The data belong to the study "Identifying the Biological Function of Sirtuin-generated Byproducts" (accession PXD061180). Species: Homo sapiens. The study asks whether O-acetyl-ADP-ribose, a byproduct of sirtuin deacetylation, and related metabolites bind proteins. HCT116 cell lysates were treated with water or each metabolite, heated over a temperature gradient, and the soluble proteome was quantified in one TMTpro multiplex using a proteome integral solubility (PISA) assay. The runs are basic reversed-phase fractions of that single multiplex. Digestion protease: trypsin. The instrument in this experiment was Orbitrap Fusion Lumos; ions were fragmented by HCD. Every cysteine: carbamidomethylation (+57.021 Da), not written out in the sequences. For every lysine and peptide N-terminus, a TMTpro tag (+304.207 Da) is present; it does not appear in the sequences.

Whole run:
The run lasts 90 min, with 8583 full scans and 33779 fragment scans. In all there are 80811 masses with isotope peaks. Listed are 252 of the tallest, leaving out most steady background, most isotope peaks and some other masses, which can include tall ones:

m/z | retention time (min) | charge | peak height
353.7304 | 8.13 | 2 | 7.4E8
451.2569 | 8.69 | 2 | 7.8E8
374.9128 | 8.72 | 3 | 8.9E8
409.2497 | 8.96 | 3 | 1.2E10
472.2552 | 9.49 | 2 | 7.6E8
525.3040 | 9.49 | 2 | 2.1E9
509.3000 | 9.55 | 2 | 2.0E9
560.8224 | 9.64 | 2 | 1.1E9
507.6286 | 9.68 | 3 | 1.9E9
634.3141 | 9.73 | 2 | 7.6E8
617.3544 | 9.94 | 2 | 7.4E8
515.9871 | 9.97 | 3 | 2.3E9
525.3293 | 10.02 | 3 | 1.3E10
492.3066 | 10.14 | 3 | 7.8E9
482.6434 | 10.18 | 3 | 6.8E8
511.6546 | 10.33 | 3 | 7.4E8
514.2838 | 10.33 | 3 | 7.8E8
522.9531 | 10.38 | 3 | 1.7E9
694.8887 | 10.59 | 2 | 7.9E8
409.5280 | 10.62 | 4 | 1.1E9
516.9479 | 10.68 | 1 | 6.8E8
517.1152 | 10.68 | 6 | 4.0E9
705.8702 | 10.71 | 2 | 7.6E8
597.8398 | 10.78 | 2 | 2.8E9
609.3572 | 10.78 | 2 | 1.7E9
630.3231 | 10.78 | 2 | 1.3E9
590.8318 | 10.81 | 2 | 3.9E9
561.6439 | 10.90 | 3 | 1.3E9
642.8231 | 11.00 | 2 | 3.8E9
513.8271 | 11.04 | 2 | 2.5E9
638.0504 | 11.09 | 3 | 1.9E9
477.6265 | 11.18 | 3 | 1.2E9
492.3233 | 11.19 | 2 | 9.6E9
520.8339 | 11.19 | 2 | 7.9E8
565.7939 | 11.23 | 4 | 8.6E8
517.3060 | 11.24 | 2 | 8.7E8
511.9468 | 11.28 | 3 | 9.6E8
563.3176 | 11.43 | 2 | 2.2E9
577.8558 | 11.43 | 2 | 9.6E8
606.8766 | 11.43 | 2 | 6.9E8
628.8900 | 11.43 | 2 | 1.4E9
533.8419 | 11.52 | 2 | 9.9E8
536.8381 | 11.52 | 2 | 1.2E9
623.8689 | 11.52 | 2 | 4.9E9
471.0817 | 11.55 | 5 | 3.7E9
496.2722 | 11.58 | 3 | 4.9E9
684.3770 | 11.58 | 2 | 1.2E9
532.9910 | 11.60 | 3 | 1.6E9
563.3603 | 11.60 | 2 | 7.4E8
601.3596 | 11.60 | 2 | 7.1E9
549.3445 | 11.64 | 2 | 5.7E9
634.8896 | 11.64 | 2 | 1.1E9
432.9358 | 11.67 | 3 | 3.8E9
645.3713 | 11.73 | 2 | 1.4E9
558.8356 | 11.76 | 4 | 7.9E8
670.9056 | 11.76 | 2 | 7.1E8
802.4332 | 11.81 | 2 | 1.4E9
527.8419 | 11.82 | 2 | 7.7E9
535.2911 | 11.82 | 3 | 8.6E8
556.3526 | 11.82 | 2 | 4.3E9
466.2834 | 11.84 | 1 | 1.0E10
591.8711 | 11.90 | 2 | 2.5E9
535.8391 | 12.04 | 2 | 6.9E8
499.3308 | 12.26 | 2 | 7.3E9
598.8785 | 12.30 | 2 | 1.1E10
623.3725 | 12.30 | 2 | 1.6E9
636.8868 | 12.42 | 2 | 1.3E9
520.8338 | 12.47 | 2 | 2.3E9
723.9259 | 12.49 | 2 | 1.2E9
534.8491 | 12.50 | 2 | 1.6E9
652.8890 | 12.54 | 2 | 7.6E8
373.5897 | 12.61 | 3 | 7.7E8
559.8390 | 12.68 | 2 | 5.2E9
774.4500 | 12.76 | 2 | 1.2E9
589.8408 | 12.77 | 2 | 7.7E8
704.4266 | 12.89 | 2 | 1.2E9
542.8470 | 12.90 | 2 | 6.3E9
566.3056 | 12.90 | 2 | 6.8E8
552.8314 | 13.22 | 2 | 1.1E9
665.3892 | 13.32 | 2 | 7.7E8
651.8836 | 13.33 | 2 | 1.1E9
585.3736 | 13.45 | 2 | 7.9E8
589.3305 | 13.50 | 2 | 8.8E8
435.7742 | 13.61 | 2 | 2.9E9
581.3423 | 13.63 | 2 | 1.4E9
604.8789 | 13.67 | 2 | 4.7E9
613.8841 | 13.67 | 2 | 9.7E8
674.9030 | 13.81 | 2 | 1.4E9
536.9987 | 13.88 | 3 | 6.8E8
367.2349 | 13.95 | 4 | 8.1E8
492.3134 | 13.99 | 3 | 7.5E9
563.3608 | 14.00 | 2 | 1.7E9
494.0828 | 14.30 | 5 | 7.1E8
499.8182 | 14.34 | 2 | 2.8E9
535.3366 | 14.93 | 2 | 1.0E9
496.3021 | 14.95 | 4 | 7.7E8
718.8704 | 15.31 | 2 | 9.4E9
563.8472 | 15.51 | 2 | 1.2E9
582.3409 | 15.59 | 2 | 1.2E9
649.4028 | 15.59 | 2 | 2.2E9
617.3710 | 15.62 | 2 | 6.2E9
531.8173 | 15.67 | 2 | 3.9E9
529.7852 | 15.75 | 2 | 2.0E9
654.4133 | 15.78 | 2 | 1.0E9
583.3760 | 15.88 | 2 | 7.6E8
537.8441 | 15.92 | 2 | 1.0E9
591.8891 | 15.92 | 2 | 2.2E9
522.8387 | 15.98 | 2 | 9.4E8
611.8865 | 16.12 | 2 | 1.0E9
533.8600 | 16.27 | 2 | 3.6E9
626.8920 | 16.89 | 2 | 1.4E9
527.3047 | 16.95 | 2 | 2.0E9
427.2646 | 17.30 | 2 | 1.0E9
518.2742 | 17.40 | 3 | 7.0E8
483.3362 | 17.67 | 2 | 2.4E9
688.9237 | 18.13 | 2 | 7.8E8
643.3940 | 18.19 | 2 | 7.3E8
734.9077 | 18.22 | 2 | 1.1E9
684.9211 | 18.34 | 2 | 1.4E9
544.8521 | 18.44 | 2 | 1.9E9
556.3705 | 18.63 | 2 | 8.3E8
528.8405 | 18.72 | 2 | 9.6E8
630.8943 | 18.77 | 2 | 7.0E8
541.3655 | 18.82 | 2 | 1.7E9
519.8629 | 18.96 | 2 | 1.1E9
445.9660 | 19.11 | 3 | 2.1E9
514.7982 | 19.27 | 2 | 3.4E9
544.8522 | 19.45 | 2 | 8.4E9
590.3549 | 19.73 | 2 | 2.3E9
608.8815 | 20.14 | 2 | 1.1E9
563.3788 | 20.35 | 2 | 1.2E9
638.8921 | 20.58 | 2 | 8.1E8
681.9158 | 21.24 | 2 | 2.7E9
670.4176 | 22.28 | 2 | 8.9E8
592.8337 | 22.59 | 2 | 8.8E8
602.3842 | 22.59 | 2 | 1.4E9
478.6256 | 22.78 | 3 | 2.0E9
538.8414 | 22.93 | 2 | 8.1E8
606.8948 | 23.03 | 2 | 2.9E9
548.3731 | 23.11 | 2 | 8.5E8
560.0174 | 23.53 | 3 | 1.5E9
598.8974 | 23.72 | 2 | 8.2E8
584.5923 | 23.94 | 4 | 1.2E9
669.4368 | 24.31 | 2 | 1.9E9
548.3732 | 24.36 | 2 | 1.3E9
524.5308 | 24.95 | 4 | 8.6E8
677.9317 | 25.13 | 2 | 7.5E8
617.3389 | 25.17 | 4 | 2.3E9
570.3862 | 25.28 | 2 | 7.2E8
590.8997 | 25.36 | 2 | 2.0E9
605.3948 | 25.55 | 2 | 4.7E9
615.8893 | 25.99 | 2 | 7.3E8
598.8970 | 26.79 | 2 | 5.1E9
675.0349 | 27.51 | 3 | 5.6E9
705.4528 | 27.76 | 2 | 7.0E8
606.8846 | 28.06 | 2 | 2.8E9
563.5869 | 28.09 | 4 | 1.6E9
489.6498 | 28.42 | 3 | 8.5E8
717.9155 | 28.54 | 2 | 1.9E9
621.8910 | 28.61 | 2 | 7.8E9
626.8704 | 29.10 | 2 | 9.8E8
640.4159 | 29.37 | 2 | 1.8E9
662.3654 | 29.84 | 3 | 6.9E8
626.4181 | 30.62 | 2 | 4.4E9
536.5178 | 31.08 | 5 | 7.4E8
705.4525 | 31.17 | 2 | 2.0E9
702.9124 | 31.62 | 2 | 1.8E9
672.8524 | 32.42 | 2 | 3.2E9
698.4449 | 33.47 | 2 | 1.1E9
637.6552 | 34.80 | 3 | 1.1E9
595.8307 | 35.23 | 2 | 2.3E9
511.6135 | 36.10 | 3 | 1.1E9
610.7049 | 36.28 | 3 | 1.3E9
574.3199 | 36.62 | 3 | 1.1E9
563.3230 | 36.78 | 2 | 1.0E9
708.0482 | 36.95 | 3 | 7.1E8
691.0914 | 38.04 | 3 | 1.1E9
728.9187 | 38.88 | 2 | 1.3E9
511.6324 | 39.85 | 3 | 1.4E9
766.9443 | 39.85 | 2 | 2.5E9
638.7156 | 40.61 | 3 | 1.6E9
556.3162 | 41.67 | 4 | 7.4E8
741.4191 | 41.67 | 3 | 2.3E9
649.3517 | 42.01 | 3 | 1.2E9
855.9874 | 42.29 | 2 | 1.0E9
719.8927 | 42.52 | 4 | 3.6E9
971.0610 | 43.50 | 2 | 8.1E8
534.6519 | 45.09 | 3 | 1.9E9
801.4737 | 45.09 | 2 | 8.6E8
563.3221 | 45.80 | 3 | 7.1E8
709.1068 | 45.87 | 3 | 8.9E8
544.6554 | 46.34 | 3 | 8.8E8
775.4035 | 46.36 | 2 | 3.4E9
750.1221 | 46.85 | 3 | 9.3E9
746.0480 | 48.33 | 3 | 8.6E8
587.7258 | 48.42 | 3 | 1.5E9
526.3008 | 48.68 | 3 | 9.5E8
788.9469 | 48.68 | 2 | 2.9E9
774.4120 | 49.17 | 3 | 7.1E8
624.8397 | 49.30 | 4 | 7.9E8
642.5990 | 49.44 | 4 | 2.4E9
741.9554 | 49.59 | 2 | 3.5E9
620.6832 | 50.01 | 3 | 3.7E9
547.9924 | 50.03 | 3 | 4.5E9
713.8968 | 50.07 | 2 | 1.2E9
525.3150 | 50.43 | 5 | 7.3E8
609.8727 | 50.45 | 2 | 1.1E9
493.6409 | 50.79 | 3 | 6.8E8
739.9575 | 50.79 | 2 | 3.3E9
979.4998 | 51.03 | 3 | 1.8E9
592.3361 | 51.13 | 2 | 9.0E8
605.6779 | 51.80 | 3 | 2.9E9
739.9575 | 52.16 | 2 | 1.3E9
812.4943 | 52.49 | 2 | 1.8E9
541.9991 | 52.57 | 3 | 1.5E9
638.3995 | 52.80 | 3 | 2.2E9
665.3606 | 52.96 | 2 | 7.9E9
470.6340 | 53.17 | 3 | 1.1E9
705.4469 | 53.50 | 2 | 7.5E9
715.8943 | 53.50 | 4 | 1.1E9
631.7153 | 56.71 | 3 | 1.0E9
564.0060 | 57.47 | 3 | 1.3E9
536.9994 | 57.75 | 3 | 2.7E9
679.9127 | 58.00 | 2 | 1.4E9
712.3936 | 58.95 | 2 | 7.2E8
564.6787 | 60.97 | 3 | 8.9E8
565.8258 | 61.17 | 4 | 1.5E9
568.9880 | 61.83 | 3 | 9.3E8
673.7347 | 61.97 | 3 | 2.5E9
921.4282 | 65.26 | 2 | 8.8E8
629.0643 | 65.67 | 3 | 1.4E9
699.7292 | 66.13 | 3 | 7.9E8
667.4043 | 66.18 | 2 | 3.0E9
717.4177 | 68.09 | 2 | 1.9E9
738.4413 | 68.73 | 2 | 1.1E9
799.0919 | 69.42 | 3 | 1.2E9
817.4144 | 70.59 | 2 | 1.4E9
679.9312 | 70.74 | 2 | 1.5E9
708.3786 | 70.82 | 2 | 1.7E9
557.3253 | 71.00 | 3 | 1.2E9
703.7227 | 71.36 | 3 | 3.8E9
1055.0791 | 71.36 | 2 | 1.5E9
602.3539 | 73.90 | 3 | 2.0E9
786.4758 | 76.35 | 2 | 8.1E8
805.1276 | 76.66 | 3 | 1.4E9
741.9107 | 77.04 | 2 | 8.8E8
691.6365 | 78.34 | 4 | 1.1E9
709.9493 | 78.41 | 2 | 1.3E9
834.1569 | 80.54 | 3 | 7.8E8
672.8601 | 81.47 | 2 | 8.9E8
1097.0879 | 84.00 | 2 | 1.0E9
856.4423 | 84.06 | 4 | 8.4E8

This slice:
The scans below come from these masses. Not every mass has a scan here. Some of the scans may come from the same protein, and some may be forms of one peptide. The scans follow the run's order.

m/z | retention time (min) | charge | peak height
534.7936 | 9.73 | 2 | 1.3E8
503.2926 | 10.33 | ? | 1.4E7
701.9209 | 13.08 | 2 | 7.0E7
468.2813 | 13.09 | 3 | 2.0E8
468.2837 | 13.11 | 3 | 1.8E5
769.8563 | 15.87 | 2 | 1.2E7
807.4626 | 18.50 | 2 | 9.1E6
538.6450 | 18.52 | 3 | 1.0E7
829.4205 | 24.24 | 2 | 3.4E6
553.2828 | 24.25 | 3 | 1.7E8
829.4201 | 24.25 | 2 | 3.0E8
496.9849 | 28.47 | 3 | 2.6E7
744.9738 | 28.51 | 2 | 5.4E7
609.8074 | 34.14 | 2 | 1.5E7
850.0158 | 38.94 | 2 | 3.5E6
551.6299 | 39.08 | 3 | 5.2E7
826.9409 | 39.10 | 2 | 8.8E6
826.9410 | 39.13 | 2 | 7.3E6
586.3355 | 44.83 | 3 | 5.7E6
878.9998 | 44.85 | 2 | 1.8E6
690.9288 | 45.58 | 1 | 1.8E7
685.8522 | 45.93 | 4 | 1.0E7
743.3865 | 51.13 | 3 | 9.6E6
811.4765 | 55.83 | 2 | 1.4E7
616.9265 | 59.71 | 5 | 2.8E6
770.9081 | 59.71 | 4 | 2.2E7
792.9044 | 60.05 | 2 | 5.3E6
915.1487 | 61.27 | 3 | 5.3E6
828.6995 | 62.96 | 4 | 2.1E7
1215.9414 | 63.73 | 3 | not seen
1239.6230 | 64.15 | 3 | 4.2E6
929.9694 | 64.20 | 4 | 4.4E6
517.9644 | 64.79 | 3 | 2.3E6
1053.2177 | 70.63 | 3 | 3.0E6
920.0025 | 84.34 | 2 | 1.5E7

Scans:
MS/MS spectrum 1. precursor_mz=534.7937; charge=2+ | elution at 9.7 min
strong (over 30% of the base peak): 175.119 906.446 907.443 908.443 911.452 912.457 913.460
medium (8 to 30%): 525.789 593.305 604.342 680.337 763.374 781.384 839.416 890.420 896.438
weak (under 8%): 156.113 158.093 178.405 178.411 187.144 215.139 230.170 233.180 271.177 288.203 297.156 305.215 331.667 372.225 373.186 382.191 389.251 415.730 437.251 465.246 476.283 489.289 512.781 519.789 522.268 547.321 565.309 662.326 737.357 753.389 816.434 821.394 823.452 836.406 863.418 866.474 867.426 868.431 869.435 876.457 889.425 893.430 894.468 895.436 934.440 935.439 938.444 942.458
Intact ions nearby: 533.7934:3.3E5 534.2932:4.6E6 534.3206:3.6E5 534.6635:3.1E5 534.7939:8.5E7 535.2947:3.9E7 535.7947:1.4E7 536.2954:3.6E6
Top hit: CGASTIR, probability 0.99
Protein: T-complex protein 1 subunit gamma (CCT3, P49368)
Assigned peaks:
ion	m/z
y1-NH3	158.09
y1	175.12
y2-NH3	271.18
y2	288.20
tag ion	305.22
y3-NH3	372.23
y3	389.25
a1	437.25
b1	465.25
y4	476.28
b2	522.27
parent-H2O 2+	525.79
y5	547.32
a3	565.31
b3	593.31
y6	604.34
b4-H2O	662.33
b4	680.34
a5	753.39
b5-H2O	763.37
b5	781.38
a6	866.47
b6-H2O	876.46
b6	894.47

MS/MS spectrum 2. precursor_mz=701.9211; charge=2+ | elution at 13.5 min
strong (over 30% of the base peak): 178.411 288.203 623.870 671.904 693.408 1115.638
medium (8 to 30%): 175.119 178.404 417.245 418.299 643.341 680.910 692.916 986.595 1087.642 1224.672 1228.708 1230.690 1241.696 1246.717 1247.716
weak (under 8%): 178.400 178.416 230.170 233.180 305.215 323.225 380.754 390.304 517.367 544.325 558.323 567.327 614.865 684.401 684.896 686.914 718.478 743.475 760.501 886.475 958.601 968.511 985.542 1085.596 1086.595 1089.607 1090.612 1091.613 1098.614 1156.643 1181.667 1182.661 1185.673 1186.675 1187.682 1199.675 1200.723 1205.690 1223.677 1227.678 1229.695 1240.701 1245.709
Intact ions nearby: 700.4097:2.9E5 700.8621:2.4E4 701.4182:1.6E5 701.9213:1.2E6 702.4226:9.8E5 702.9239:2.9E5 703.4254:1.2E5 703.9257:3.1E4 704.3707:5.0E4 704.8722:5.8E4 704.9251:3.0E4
Top hit: IVSRPEELR, probability 0.99
Protein: T-complex protein 1 subunit gamma (CCT3, P49368)
Assigned peaks:
ion	m/z
y1	175.12
y2	288.20
tag ion	305.22
b4 2+	380.75
a1	390.30
y3	417.25
b1	418.30
b2	517.37
b7 2+	558.32
b8 2+	614.87
y5	643.34
parent-H2O 2+	692.92
parent-NH3 2+	693.41
b4-NH3	743.48
b4	760.50
y7	886.48
a6	958.60
y8-NH3	968.51
y8	985.54
b6	986.60
a7	1087.64
b7-NH3	1098.61
b7	1115.64

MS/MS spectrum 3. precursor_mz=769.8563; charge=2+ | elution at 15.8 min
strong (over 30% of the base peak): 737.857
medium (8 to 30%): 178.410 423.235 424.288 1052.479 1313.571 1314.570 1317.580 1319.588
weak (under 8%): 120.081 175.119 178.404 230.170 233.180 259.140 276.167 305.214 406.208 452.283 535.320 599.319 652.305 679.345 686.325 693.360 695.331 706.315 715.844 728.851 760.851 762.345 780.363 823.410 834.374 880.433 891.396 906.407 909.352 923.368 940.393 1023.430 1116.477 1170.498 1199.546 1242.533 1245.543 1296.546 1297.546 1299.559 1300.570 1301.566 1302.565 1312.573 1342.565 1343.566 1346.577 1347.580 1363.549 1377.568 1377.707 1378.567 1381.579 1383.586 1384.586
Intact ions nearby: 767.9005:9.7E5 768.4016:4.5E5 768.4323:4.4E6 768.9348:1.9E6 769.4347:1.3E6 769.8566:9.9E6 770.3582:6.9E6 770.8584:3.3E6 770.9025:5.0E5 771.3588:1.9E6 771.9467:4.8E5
Top hit: FM(ox)CQGGDFTR, probability 0.99
Protein: Peptidyl-prolyl cis-trans isomerase A (PPIA, P62937) (or a close relative)
Assigned peaks:
ion	m/z
immonium F	120.08
y1	175.12
y2-NH3	259.14
y2	276.17
tag ion	305.21
y3-NH3	406.21
y3	423.24
a1	424.29
b1	452.28
b2-CH4SO	535.32
b2	599.32
y6	652.31
parent-CH4SO 2+	737.86
parent-H2O 2+	760.85
y7	780.36
b4-CH4SO	823.41
b5-CH4SO	880.43
y8-NH3	923.37
y8	940.39
y9-CH4SO	1023.43
b7-CH4SO	1052.48
b7	1116.48
b8-CH4SO	1199.55
b8-H2O	1245.54
b9-H2O	1346.58
b9-H2O M+1	1347.58

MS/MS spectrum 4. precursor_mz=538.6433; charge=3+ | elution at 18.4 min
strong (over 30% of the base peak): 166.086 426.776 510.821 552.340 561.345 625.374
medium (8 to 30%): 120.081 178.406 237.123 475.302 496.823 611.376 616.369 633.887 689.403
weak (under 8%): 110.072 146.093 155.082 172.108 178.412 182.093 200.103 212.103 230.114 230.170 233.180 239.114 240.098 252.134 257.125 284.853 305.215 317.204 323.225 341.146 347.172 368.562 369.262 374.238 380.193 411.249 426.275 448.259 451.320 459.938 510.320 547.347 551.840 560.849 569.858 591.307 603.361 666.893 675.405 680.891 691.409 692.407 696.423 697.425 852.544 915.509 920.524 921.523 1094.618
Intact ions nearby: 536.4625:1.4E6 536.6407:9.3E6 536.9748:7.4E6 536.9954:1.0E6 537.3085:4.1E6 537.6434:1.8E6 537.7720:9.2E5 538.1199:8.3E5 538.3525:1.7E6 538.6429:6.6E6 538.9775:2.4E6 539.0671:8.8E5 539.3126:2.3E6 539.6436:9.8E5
Top hit: KDPATQQAF, probability 0.99
Protein: Ran-binding protein 3 (RANBP3, Q9H6Z4)
Assigned peaks:
ion	m/z
immonium F	120.08
y1	166.09
internal QA-CO	172.11
internal QA	200.10
internal TQ-H2O	212.10
internal TQ	230.11
y2	237.12
internal QQ	257.13
tag ion	305.22
y3-H2O	347.17
b1 2+	369.26
b2 2+	426.78
b3 2+	475.30
b4 2+	510.82
b5-H2O 2+	552.34
b5 2+	561.35
b6-H2O 2+	616.37
b6 2+	625.37
b7-NH3 2+	680.89
b7 2+	689.40
b2	852.54

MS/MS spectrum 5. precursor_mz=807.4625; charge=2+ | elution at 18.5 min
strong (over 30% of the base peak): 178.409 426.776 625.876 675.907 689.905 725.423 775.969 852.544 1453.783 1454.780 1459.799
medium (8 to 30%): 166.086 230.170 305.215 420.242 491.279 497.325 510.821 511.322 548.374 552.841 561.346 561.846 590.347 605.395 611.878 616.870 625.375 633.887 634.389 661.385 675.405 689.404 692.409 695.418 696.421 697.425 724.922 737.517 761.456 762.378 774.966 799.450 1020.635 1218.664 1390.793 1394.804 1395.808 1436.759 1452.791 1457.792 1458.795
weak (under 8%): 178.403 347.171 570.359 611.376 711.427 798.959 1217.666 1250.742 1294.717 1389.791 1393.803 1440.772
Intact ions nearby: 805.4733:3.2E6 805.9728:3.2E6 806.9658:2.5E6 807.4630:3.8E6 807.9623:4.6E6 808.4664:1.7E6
Same neutral mass as scan 4, at another charge and at about the same time. Recurring here: that scan's b2, b4 2+, b5 2+, b6 2+, b7 2+ and y1.
Top hit: KDPATQQAF, probability 0.99
Protein: Ran-binding protein 3 (RANBP3, Q9H6Z4)
Assigned peaks:
ion	m/z
y1	166.09
tag ion	305.22
y3-H2O	347.17
b4 2+	510.82
b5 2+	561.35
b6 2+	625.38
b7 2+	689.40
b8 2+	724.92
b1	737.52
y7	762.38
b2	852.54
b4	1020.64

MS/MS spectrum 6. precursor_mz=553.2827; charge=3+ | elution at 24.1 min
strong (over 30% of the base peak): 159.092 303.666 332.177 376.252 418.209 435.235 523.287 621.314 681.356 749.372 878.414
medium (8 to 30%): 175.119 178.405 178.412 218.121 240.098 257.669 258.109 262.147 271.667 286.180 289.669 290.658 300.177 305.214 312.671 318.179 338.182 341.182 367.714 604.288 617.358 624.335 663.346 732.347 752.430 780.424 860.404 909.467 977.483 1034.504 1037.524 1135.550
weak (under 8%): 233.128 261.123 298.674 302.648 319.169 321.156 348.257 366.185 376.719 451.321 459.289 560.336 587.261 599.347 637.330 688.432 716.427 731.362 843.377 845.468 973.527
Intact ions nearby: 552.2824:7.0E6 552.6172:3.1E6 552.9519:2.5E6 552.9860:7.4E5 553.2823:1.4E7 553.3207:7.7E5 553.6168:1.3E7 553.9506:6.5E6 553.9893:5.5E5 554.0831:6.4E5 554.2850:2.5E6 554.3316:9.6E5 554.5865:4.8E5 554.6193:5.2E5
Top hit: AM(ox)TGVEQWPYR, probability 0.99
Protein: T-complex protein 1 subunit gamma (CCT3, P49368)
Assigned peaks:
ion	m/z
immonium W	159.09
y1	175.12
y3 2+	218.12
internal PY-CO	233.13
internal EQ-H2O	240.10
internal EQ	258.11
internal PY	261.12
y4-NH3 2+	302.65
tag ion	305.21
y2-NH3	321.16
y2	338.18
a1	348.26
b1	376.25
y3-NH3	418.21
y3	435.24
b2-CH4SO	459.29
b2	523.29
b3-CH4SO	560.34
y4-NH3	604.29
b4-CH4SO	617.36
y4	621.31
b3	624.34
b4-H2O	663.35
b4	681.36
b5-CH4SO	716.43
y5-NH3	732.35
y5	749.37
a5	752.43
b5	780.42
b6-CH4SO	845.47
y6-H2O	860.40
y6	878.41
b6	909.47
b7-CH4SO	973.53
y7	977.48
y8	1034.50
b7	1037.52
y9	1135.55

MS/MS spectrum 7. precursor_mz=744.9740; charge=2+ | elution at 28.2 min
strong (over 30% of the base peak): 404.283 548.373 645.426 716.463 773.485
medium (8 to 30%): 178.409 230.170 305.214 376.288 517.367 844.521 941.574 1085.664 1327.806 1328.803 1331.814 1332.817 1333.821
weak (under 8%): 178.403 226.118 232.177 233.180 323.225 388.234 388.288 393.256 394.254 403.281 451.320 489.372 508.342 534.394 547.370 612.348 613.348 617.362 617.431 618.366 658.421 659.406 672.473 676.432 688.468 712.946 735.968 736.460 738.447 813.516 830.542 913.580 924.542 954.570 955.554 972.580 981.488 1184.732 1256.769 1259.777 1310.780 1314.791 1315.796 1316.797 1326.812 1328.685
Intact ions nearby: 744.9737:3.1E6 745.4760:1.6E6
Top hit: VLQAPQPK, probability 0.99
Protein: Ran-binding protein 3 (RANBP3, Q9H6Z4)
Assigned peaks:
ion	m/z
internal PQ	226.12
tag ion	305.21
a1	376.29
b1	404.28
y1	451.32
a2	489.37
b2	517.37
y2	548.37
a3	617.43
b3	645.43
y3-H2O	658.42
y3-NH3	659.41
y3	676.43
a4	688.47
b4	716.46
parent-H2O 2+	735.97
parent-NH3 2+	736.46
y4	773.49
b5	813.52
y5	844.52
a6	913.58
b6-NH3	924.54
b6	941.57
y6-NH3	955.55
y6	972.58
y7	1085.66

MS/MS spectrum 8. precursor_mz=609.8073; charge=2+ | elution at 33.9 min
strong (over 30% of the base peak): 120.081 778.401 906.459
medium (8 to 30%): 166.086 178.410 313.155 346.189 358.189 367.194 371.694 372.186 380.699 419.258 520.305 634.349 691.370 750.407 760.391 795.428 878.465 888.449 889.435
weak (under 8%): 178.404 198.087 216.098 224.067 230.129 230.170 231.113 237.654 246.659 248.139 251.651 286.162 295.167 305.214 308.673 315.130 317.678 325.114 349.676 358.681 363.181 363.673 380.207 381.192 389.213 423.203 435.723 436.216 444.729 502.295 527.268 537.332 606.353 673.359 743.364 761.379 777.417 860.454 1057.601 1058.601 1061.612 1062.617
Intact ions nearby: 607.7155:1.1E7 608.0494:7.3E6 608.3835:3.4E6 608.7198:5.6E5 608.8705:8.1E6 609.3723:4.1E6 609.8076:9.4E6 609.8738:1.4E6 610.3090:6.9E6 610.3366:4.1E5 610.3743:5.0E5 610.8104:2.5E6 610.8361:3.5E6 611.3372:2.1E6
Top hit: NTNGSQFF, probability 0.99
Protein: Peptidyl-prolyl cis-trans isomerase A (PPIA, P62937) (or a close relative)
Assigned peaks:
ion	m/z
immonium F	120.08
y1	166.09
internal TN-H2O	198.09
internal TN	216.10
tag ion	305.21
y2	313.16
b1	419.26
y3-H2O	423.20
b2-H2O	502.30
b2	520.31
a3	606.35
b3	634.35
b4-H2O	673.36
b4	691.37
a5	750.41
b5-H2O	760.39
b5-NH3	761.38
b5	778.40
a6	878.47
b6-H2O	888.45
b6-NH3	889.44
b6	906.46

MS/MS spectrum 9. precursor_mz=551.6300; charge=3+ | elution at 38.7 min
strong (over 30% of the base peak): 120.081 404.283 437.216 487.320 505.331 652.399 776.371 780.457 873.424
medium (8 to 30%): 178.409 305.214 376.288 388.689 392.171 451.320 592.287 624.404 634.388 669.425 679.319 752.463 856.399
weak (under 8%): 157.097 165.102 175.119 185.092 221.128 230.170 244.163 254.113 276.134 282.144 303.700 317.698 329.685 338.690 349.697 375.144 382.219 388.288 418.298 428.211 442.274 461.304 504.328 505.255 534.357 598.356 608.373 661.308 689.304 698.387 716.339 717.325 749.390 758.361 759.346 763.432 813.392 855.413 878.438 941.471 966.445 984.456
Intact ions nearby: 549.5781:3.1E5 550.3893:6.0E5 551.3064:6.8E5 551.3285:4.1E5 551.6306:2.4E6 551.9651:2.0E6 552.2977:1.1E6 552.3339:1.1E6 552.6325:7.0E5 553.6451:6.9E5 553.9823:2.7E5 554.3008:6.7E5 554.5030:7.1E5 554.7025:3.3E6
Top hit: VTFQPPSSIGCR, probability 0.99
Protein: Shootin-1 (SHTN1, A0MZ66)
Assigned peaks:
ion	m/z
immonium F	120.08
internal PS-CO	157.10
y1	175.12
internal PS	185.09
internal FQ	276.13
internal PPS	282.14
tag ion	305.21
y3-NH3	375.14
a1	376.29
y7 2+	388.69
y3	392.17
b1	404.28
y8-H2O 2+	428.21
y8 2+	437.22
b2-H2O	487.32
y4	505.26
b2	505.33
y5	592.29
a3	624.40
b3-H2O	634.39
b3	652.40
y6-H2O	661.31
y6	679.32
a4	752.46
y7-H2O	758.36
y7-NH3	759.35
b4-NH3	763.43
y7	776.37
b4	780.46
y8-H2O	855.41
y8-NH3	856.40
y8	873.42
y9-NH3	984.46

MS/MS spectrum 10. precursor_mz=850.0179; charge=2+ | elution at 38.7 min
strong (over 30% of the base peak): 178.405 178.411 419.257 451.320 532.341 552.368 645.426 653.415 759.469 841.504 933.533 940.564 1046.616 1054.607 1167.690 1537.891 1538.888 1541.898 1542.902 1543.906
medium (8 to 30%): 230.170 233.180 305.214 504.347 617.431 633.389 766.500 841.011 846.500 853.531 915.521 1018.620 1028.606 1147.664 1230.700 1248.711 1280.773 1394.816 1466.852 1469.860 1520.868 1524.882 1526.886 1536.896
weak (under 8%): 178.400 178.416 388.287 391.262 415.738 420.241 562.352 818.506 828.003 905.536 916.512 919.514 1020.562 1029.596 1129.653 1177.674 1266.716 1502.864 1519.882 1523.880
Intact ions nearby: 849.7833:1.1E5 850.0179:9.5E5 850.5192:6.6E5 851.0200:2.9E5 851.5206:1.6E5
Top hit: NIINSSITTK, probability 0.99
Protein: T-complex protein 1 subunit gamma (CCT3, P49368)
Assigned peaks:
ion	m/z
tag ion	305.21
a1	391.26
b1	419.26
y1	451.32
a2	504.35
b2	532.34
y2	552.37
a3	617.43
b3	645.43
y3	653.42
b4	759.47
y4	766.50
a5	818.51
parent-H2O 2+	841.01
parent-NH3 2+	841.50
b5	846.50
y5	853.53
a6	905.54
b6-H2O	915.52
b6-NH3	916.51
b6	933.53
y6	940.56
a7	1018.62
b7-H2O	1028.61
b7-NH3	1029.60
b7	1046.62
y7	1054.61
b8-H2O	1129.65
b8	1147.66
y8	1167.69
b9-H2O	1230.70
b9	1248.71
y9	1280.77

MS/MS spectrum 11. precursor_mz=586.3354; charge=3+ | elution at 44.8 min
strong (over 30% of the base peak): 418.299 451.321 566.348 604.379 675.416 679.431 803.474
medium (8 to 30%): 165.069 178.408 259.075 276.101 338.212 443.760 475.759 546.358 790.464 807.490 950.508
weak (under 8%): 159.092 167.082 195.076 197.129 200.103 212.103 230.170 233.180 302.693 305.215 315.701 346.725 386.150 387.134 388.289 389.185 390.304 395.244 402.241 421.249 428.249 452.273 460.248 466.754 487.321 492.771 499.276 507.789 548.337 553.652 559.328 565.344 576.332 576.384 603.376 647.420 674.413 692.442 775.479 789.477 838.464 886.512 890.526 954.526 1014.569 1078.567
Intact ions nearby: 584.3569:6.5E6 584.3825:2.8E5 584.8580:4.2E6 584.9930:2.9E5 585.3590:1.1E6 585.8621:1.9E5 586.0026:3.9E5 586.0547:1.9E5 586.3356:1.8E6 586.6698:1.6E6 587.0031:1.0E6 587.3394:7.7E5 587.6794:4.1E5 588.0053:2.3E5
Top hit: LWAQM(ox)QIDK, probability 0.99
Protein: Ran-binding protein 3 (RANBP3, Q9H6Z4)
Assigned peaks:
ion	m/z
immonium W	159.09
internal AQ	200.10
internal QM(ox)	276.10
tag ion	305.22
internal M(ox)QI	389.19
a1	390.30
y4-H2O 2+	395.24
b1	418.30
y1	451.32
y2-H2O	548.34
y2	566.35
a2	576.38
b2	604.38
a3	647.42
b3	675.42
y3	679.43
a4	775.48
y4-H2O	789.48
y4-NH3	790.46
b4	803.47
y4	807.49
b5-CH4SO	886.51
y5-CH4SO	890.53
b5	950.51
y5	954.53
b6-CH4SO	1014.57
b6	1078.57

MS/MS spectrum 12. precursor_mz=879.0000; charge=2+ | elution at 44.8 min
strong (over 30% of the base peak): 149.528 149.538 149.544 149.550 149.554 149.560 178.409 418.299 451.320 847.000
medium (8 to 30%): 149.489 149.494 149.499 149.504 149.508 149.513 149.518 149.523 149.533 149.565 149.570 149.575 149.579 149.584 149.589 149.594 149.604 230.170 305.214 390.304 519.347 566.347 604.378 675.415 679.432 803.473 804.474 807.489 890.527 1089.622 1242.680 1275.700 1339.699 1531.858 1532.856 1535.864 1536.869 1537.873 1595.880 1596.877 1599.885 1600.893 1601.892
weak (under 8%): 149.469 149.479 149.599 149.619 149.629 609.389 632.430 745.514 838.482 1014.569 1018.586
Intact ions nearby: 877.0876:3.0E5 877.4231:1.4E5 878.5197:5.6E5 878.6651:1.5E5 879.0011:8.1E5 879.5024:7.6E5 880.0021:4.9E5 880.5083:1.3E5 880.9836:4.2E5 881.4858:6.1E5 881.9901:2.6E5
Same neutral mass as scan 11, in a different charge state and at about the same time. Recurring here: scan 11's b1, b2, b3, b4, y1, y2, y3 and y4.
Top hit: LWAQM(ox)QIDK, probability 0.90
Protein: Ran-binding protein 3 (RANBP3, Q9H6Z4)
Assigned peaks:
ion	m/z
tag ion	305.21
a1	390.30
b1	418.30
y1	451.32
y2	566.35
b2	604.38
b3	675.42
y3	679.43
b4	803.47
y4	807.49
parent-CH4SO 2+	847.00
y5-CH4SO	890.53
b6-CH4SO	1014.57
y6-CH4SO	1018.59
y7-CH4SO	1089.62
b8-CH4SO	1242.68
y8-CH4SO	1275.70
y8	1339.70

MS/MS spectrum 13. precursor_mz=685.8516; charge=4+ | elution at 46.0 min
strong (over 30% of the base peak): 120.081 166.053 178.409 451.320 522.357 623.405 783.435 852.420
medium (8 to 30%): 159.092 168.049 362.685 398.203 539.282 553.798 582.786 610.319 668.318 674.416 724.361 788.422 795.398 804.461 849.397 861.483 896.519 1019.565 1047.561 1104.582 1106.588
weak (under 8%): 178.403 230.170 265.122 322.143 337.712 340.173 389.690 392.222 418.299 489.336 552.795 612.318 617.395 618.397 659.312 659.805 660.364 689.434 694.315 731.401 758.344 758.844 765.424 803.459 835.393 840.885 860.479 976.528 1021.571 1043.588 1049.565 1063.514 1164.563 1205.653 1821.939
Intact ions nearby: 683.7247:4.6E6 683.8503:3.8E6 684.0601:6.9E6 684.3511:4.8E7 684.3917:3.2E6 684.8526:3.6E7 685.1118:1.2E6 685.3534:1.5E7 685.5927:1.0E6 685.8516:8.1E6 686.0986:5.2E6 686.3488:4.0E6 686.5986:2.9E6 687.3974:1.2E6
Top hit: SM(ox)ANAGPNTNGSQFFICTAK, probability 0.90
Protein: Peptidyl-prolyl cis-trans isomerase A (PPIA, P62937) (or a close relative)
Assigned peaks:
ion	m/z
immonium F	120.08
y4 2+	392.22
y1	451.32
y2	522.36
b2	539.28
b3	610.32
y3	623.41
b4-CH4SO	660.36
b4	724.36
b5-CH4SO	731.40
y4-H2O	765.42
y4	783.44
b6-CH4SO	788.42
b5	795.40
b6-NH3	835.39
b6	852.42
y5	896.52
y6	1043.59
b8	1063.51
b9	1164.56

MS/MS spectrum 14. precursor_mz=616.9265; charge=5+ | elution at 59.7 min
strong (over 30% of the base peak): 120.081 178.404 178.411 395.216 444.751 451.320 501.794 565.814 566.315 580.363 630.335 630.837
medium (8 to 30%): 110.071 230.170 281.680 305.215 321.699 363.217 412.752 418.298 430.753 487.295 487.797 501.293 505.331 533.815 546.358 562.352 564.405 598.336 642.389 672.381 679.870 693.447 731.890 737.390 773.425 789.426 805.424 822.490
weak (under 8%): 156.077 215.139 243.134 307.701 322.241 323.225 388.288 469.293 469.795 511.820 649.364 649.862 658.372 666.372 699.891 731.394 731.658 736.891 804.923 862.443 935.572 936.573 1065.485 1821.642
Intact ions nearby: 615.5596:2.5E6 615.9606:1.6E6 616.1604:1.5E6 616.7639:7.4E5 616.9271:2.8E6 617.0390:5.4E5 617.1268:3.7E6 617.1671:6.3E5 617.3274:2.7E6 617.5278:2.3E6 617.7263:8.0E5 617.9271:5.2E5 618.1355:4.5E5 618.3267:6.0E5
Top hit: ISHM(ox)VIEEVNFM(ox)QNHLEIEK, probability 0.99
Protein: Shootin-1 (SHTN1, A0MZ66)
Assigned peaks:
ion	m/z
immonium H	110.07
immonium F	120.08
internal IE-CO	215.14
internal IE	243.13
y2-H2O 2+	281.68
tag ion	305.22
b3 2+	321.70
b4 2+	395.22
b1	418.30
b5 2+	444.75
y1	451.32
b6 2+	501.29
b6 2+ M+1	501.79
b2	505.33
y2-H2O	562.35
b7 2+	565.81
b7 2+ M+1	566.32
y2	580.36
b8 2+	630.34
b8 2+ M+1	630.84
b3	642.39
y8-NH3 2+	649.36
y8-NH3 2+ M+1	649.86
b9 2+	679.87
y3	693.45
y9 2+	731.39
y9 2+ M+1	731.89
b10 2+	736.89
b10 2+ M+1	737.39
b4	789.43
y10 2+	804.92
y10 2+ M+1	805.42
y4	822.49
y5	935.57
y5 M+1	936.57

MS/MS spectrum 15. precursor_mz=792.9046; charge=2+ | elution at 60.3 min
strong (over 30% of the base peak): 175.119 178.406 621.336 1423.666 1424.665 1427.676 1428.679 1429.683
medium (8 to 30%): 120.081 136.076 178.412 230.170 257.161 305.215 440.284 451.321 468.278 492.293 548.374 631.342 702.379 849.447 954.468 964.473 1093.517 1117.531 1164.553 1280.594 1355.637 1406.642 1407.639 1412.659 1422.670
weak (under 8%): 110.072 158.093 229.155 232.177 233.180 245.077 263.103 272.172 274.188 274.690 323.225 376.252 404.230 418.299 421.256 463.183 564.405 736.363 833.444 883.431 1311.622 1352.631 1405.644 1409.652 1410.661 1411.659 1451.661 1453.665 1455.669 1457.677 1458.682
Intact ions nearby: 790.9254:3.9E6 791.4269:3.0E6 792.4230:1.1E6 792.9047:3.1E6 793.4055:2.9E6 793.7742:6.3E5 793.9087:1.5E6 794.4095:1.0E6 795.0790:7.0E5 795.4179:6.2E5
Top hit: YYAFDEAFVR, probability 0.99
Protein: Acidic fibroblast growth factor intracellular-binding protein (FIBP, O43427)
Assigned peaks:
ion	m/z
immonium F	120.08
immonium Y	136.08
y1-NH3	158.09
y1	175.12
y2-NH3	257.16
y2	274.19
tag ion	305.22
y3-NH3	404.23
y3	421.26
a1	440.28
internal AFDE	463.18
b1	468.28
y4	492.29
y5	621.34
b2	631.34
b3	702.38
y6	736.36
b4	849.45
y7	883.43
y8	954.47
b5	964.47
b6	1093.52
y9	1117.53
b7	1164.55
b8	1311.62

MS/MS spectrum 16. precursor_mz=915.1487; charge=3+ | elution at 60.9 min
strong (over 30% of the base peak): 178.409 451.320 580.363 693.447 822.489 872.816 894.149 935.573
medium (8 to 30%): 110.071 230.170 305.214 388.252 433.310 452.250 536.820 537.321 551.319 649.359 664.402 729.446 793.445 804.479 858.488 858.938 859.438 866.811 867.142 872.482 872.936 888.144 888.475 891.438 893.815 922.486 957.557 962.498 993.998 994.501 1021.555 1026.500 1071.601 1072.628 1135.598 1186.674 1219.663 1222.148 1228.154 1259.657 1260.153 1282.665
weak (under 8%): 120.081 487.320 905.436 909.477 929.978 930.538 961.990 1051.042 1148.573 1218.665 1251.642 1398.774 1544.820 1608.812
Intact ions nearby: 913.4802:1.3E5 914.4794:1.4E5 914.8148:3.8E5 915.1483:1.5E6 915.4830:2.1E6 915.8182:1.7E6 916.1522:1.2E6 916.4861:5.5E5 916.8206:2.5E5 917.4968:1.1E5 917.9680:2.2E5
Relative to scan 14, this peptide measures about 337.17 Da lighter. Recurring here: that scan's y1, y2, y3, y4 and y5. Moved by the same mass: that scan's b4 to 452.25 (b1 here).
Top hit: M(ox)VIEEVNFM(ox)QNHLEIEK, probability 0.99
Protein: Shootin-1 (SHTN1, A0MZ66)
Assigned peaks:
ion	m/z
immonium H	110.07
immonium F	120.08
tag ion	305.21
y1-H2O	433.31
y1	451.32
b1	452.25
b2-CH4SO	487.32
y6 2+	536.82
y6 2+ M+1	537.32
b2	551.32
y2	580.36
y8-NH3 2+	649.36
b3	664.40
y3	693.45
b4-CH4SO	729.45
b4	793.45
y4-H2O	804.48
y4	822.49
b5-CH4SO	858.49
parent-CH4SO 3+	893.82
parent-NH3 3+	909.48
b5	922.49
y5	935.57
b6-CH4SO	957.56
b6	1021.56
b7-CH4SO	1071.60
y6	1072.63
b7	1135.60
y7	1186.67
b8-CH4SO	1218.67
b8-CH4SO M+1	1219.66
b8	1282.67

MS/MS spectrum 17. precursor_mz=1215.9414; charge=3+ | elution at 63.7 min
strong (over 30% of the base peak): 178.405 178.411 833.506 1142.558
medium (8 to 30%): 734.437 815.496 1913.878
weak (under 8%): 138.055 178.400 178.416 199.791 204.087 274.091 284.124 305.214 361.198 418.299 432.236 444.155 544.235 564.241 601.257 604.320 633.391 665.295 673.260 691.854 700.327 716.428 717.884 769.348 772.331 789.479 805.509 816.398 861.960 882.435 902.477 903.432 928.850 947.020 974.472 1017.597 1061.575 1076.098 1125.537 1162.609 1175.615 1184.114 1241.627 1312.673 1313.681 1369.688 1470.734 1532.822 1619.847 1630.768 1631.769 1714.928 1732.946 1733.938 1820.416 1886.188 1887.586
Top hit: LSQTVPSSGTNGVSLPADCTGAVPAASPDTAAWR, probability 0.99
Protein: Ran-binding protein 3 (RANBP3, Q9H6Z4)
Assigned peaks:
ion	m/z
internal PAD	284.12
tag ion	305.21
y2	361.20
b1	418.30
y3	432.24
internal PADC	444.16
internal PSSGTN	544.24
y5	604.32
b3	633.39
b4-H2O	716.43
b4	734.44
a5	805.51
b5-H2O	815.50
y7	816.40
b5	833.51
y8	903.43
y9	974.47
b7	1017.60
y11-NH3	1125.54
y11	1142.56
y12	1241.63
y13	1312.67
y13 M+1	1313.68
y14	1369.69
y15	1470.73
b13	1532.82
b14	1619.85
y16	1630.77
y16 M+1	1631.77
b15-H2O	1714.93
b15	1732.95
b15 M+1	1733.94
y19	1913.88

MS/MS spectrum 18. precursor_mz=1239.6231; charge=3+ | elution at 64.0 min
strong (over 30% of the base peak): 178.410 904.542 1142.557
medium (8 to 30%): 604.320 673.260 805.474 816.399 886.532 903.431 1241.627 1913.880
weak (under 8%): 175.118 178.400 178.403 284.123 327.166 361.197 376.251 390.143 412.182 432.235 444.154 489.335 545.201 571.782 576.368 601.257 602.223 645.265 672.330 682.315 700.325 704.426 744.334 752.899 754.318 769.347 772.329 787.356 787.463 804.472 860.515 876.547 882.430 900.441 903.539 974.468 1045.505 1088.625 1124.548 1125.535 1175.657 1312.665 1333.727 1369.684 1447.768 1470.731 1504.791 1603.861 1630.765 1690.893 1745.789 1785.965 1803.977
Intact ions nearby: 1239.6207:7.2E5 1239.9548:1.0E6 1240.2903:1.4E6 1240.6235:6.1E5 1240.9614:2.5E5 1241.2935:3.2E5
Against scan 17, this peptide measures about 71.05 Da heavier. The peaks in common include that scan's y9, y11, y12, y13, y14, y15, y16 and y19. Moved by the same mass: scan 17's b1 to 489.34 (b2 here), b3 to 704.43 (b4 here), b4 to 805.47 (b5 here), b5 to 904.54 (b6 here), b7 to 1088.63 (b8 here).
Top hit: ALSQTVPSSGTNGVSLPADCTGAVPAASPDTAAWR, probability 0.99
Protein: Ran-binding protein 3 (RANBP3, Q9H6Z4)
Assigned peaks:
ion	m/z
y1	175.12
internal PAD	284.12
internal PAAS	327.17
y2	361.20
b1	376.25
internal CTGA	390.14
y3	432.24
internal PADC	444.15
b2	489.34
internal PADCT	545.20
y11 2+	571.78
b3	576.37
internal PADCTG	602.22
y5	604.32
b4	704.43
b5-H2O	787.46
b5	805.47
y7	816.40
a6	876.55
b6-H2O	886.53
y8	903.43
b6	904.54
y9	974.47
y10	1045.51
b8	1088.63
y11-H2O	1124.55
y11-NH3	1125.54
y11	1142.56
b9	1175.66
y12	1241.63
y13	1312.67
b11	1333.73
y14	1369.68
b12	1447.77
y15	1470.73
b13	1504.79
b14	1603.86
y16	1630.77
b15	1690.89
y17	1745.79
b16-H2O	1785.97
b16	1803.98
y19	1913.88

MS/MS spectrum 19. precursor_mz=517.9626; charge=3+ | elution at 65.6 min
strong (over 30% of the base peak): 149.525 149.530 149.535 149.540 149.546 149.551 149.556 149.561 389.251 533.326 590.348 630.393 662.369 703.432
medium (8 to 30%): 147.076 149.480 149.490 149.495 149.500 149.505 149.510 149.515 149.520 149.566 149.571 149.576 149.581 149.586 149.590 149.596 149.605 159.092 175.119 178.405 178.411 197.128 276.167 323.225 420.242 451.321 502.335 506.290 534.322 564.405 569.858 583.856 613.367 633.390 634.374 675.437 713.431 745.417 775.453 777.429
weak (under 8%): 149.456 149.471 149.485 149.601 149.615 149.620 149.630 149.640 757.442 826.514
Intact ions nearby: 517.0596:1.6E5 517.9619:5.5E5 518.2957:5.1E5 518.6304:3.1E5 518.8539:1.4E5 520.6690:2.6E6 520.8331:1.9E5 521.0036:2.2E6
Top hit: DLEIM(ox)QILTR, probability 0.99
Protein: Caspase-7 (CASP7, P55210)
Assigned peaks:
ion	m/z
y1	175.12
y2	276.17
y3	389.25
b1	420.24
y4	502.34
b2	533.33
y5-NH3	613.37
y5	630.39
a3	634.37
b3	662.37
y6-CH4SO	713.43
b4-H2O	757.44
b4	775.45
y6	777.43
y7-CH4SO	826.51

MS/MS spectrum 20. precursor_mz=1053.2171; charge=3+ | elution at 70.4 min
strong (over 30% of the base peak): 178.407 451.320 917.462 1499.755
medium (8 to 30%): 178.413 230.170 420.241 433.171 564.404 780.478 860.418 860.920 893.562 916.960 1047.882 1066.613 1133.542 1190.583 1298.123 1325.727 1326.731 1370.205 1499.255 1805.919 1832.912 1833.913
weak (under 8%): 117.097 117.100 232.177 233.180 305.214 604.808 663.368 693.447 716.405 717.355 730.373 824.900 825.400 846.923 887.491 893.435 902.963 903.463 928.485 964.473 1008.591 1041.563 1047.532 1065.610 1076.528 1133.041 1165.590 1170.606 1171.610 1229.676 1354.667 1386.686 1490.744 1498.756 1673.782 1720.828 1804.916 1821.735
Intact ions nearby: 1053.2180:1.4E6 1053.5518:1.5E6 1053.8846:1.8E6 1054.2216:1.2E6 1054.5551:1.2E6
Top hit: DYFYASRPESQALPYGDISELK, probability 0.99
Protein: N-acetylgalactosaminyltransferase 7 (GALNT7, Q86SF2)
Assigned peaks:
ion	m/z
tag ion	305.21
b1	420.24
internal PYGD	433.17
y1	451.32
y2	564.40
y9 2+	663.37
y3	693.45
b9 2+	717.36
b3	730.37
y4	780.48
b11 2+	824.90
b11 2+ M+1	825.40
b12 2+	860.42
b12 2+ M+1	860.92
b4	893.44
y5	893.56
b13 2+	916.96
b5	964.47
y6	1008.59
parent-NH3 3+	1047.53
y7	1065.61
y7 M+1	1066.61
b17 2+	1133.04
b7-NH3	1190.58
y9	1325.73
y9 M+1	1326.73
a13	1804.92
a13 M+1	1805.92
b13	1832.91
b13 M+1	1833.91

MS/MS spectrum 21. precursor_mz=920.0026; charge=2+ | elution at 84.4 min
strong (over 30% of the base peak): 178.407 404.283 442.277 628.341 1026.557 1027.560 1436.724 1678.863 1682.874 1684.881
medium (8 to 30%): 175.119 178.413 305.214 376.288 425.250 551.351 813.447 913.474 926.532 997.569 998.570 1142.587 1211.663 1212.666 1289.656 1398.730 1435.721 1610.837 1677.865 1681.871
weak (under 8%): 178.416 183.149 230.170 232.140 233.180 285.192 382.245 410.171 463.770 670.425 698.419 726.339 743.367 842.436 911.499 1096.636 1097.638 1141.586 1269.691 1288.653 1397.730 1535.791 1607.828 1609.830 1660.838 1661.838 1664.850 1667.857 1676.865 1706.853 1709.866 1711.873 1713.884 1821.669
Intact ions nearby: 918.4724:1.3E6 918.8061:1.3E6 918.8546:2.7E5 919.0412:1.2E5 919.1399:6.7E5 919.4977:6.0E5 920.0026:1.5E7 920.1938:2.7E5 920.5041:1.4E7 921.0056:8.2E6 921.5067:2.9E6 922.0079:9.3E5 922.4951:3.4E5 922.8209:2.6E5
Top hit: VFFDIAVDGEPLGR, probability 0.99
Protein: Peptidyl-prolyl cis-trans isomerase A (PPIA, P62937)
Assigned peaks:
ion	m/z
y1	175.12
y2	232.14
tag ion	305.21
a1	376.29
b1	404.28
internal FFD	410.17
y4-NH3	425.25
y4	442.28
b2	551.35
y6	628.34
a3	670.43
b3	698.42
y7-NH3	726.34
y7	743.37
b4	813.45
y8	842.44
y9	913.47
b5	926.53
b6	997.57
y10	1026.56
y10 M+1	1027.56
b7	1096.64
y11	1141.59
b8	1211.66
b8 M+1	1212.67
y12	1288.65
b10	1397.73
y13	1435.72

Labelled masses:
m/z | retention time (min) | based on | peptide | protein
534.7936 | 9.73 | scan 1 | CGASTIR | CCT3
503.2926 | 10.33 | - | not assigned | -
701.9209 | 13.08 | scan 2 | IVSRPEELR | CCT3
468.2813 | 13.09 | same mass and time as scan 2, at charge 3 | IVSRPEELR | CCT3
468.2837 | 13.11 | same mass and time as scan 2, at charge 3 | IVSRPEELR | CCT3
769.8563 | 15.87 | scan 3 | FM(ox)CQGGDFTR | PPIA (or a close relative)
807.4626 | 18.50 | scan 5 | KDPATQQAF | RANBP3
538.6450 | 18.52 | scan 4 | KDPATQQAF | RANBP3
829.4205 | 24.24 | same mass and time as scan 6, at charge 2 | AM(ox)TGVEQWPYR | CCT3
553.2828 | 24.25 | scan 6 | AM(ox)TGVEQWPYR | CCT3
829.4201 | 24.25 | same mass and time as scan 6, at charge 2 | AM(ox)TGVEQWPYR | CCT3
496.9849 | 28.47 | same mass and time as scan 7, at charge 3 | VLQAPQPK | RANBP3
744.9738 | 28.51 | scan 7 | VLQAPQPK | RANBP3
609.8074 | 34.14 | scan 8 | NTNGSQFF | PPIA (or a close relative)
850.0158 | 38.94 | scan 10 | NIINSSITTK | CCT3
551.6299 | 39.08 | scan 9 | VTFQPPSSIGCR | SHTN1
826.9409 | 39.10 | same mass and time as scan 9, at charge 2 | VTFQPPSSIGCR | SHTN1
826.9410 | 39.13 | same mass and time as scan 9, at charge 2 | VTFQPPSSIGCR | SHTN1
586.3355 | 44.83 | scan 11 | LWAQM(ox)QIDK | RANBP3
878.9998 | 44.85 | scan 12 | LWAQM(ox)QIDK | RANBP3
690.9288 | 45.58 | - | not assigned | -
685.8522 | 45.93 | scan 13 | SM(ox)ANAGPNTNGSQFFICTAK | PPIA (or a close relative)
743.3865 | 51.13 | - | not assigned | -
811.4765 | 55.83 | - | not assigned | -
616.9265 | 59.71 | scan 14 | ISHM(ox)VIEEVNFM(ox)QNHLEIEK | SHTN1
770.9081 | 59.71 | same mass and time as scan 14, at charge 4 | ISHM(ox)VIEEVNFM(ox)QNHLEIEK | SHTN1
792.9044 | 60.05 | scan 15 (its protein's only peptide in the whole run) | YYAFDEAFVR | FIBP (rests on one peptide)
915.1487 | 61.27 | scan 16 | M(ox)VIEEVNFM(ox)QNHLEIEK | SHTN1
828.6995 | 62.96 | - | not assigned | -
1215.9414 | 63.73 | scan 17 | LSQTVPSSGTNGVSLPADCTGAVPAASPDTAAWR | RANBP3
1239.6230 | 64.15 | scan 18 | ALSQTVPSSGTNGVSLPADCTGAVPAASPDTAAWR | RANBP3
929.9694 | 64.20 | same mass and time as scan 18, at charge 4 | ALSQTVPSSGTNGVSLPADCTGAVPAASPDTAAWR | RANBP3
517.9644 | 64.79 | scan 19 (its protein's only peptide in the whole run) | DLEIM(ox)QILTR | CASP7 (rests on one peptide)
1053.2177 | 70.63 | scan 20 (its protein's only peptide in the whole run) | DYFYASRPESQALPYGDISELK | GALNT7 (rests on one peptide)
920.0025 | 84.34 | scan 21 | VFFDIAVDGEPLGR | PPIA

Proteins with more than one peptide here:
- Scans 1, 2, 6 and 10: 4 peptides of T-complex protein 1 subunit gamma (CCT3, P49368). These scans cover residues 154-163, 331-339, 428-438 and 455-461 of its 545 residues.
- Scans 3, 8, 13 and 21: 4 peptides of Peptidyl-prolyl cis-trans isomerase A (PPIA, P62937). These scans cover residues 6-19, 60-69 and 99-118 of its 165 residues. 3 of the peptides could also come from a close relative.
- Scans 4, 5, 7, 11, 12, 17 and 18: 5 peptides of Ran-binding protein 3 (RANBP3, Q9H6Z4). These scans cover residues 176-218, 252-260 and 459-467 of its 567 residues.
- Scans 9, 14 and 16: 3 peptides of Shootin-1 (SHTN1, A0MZ66). These scans cover residues 58-77 and 555-566 of its 631 residues.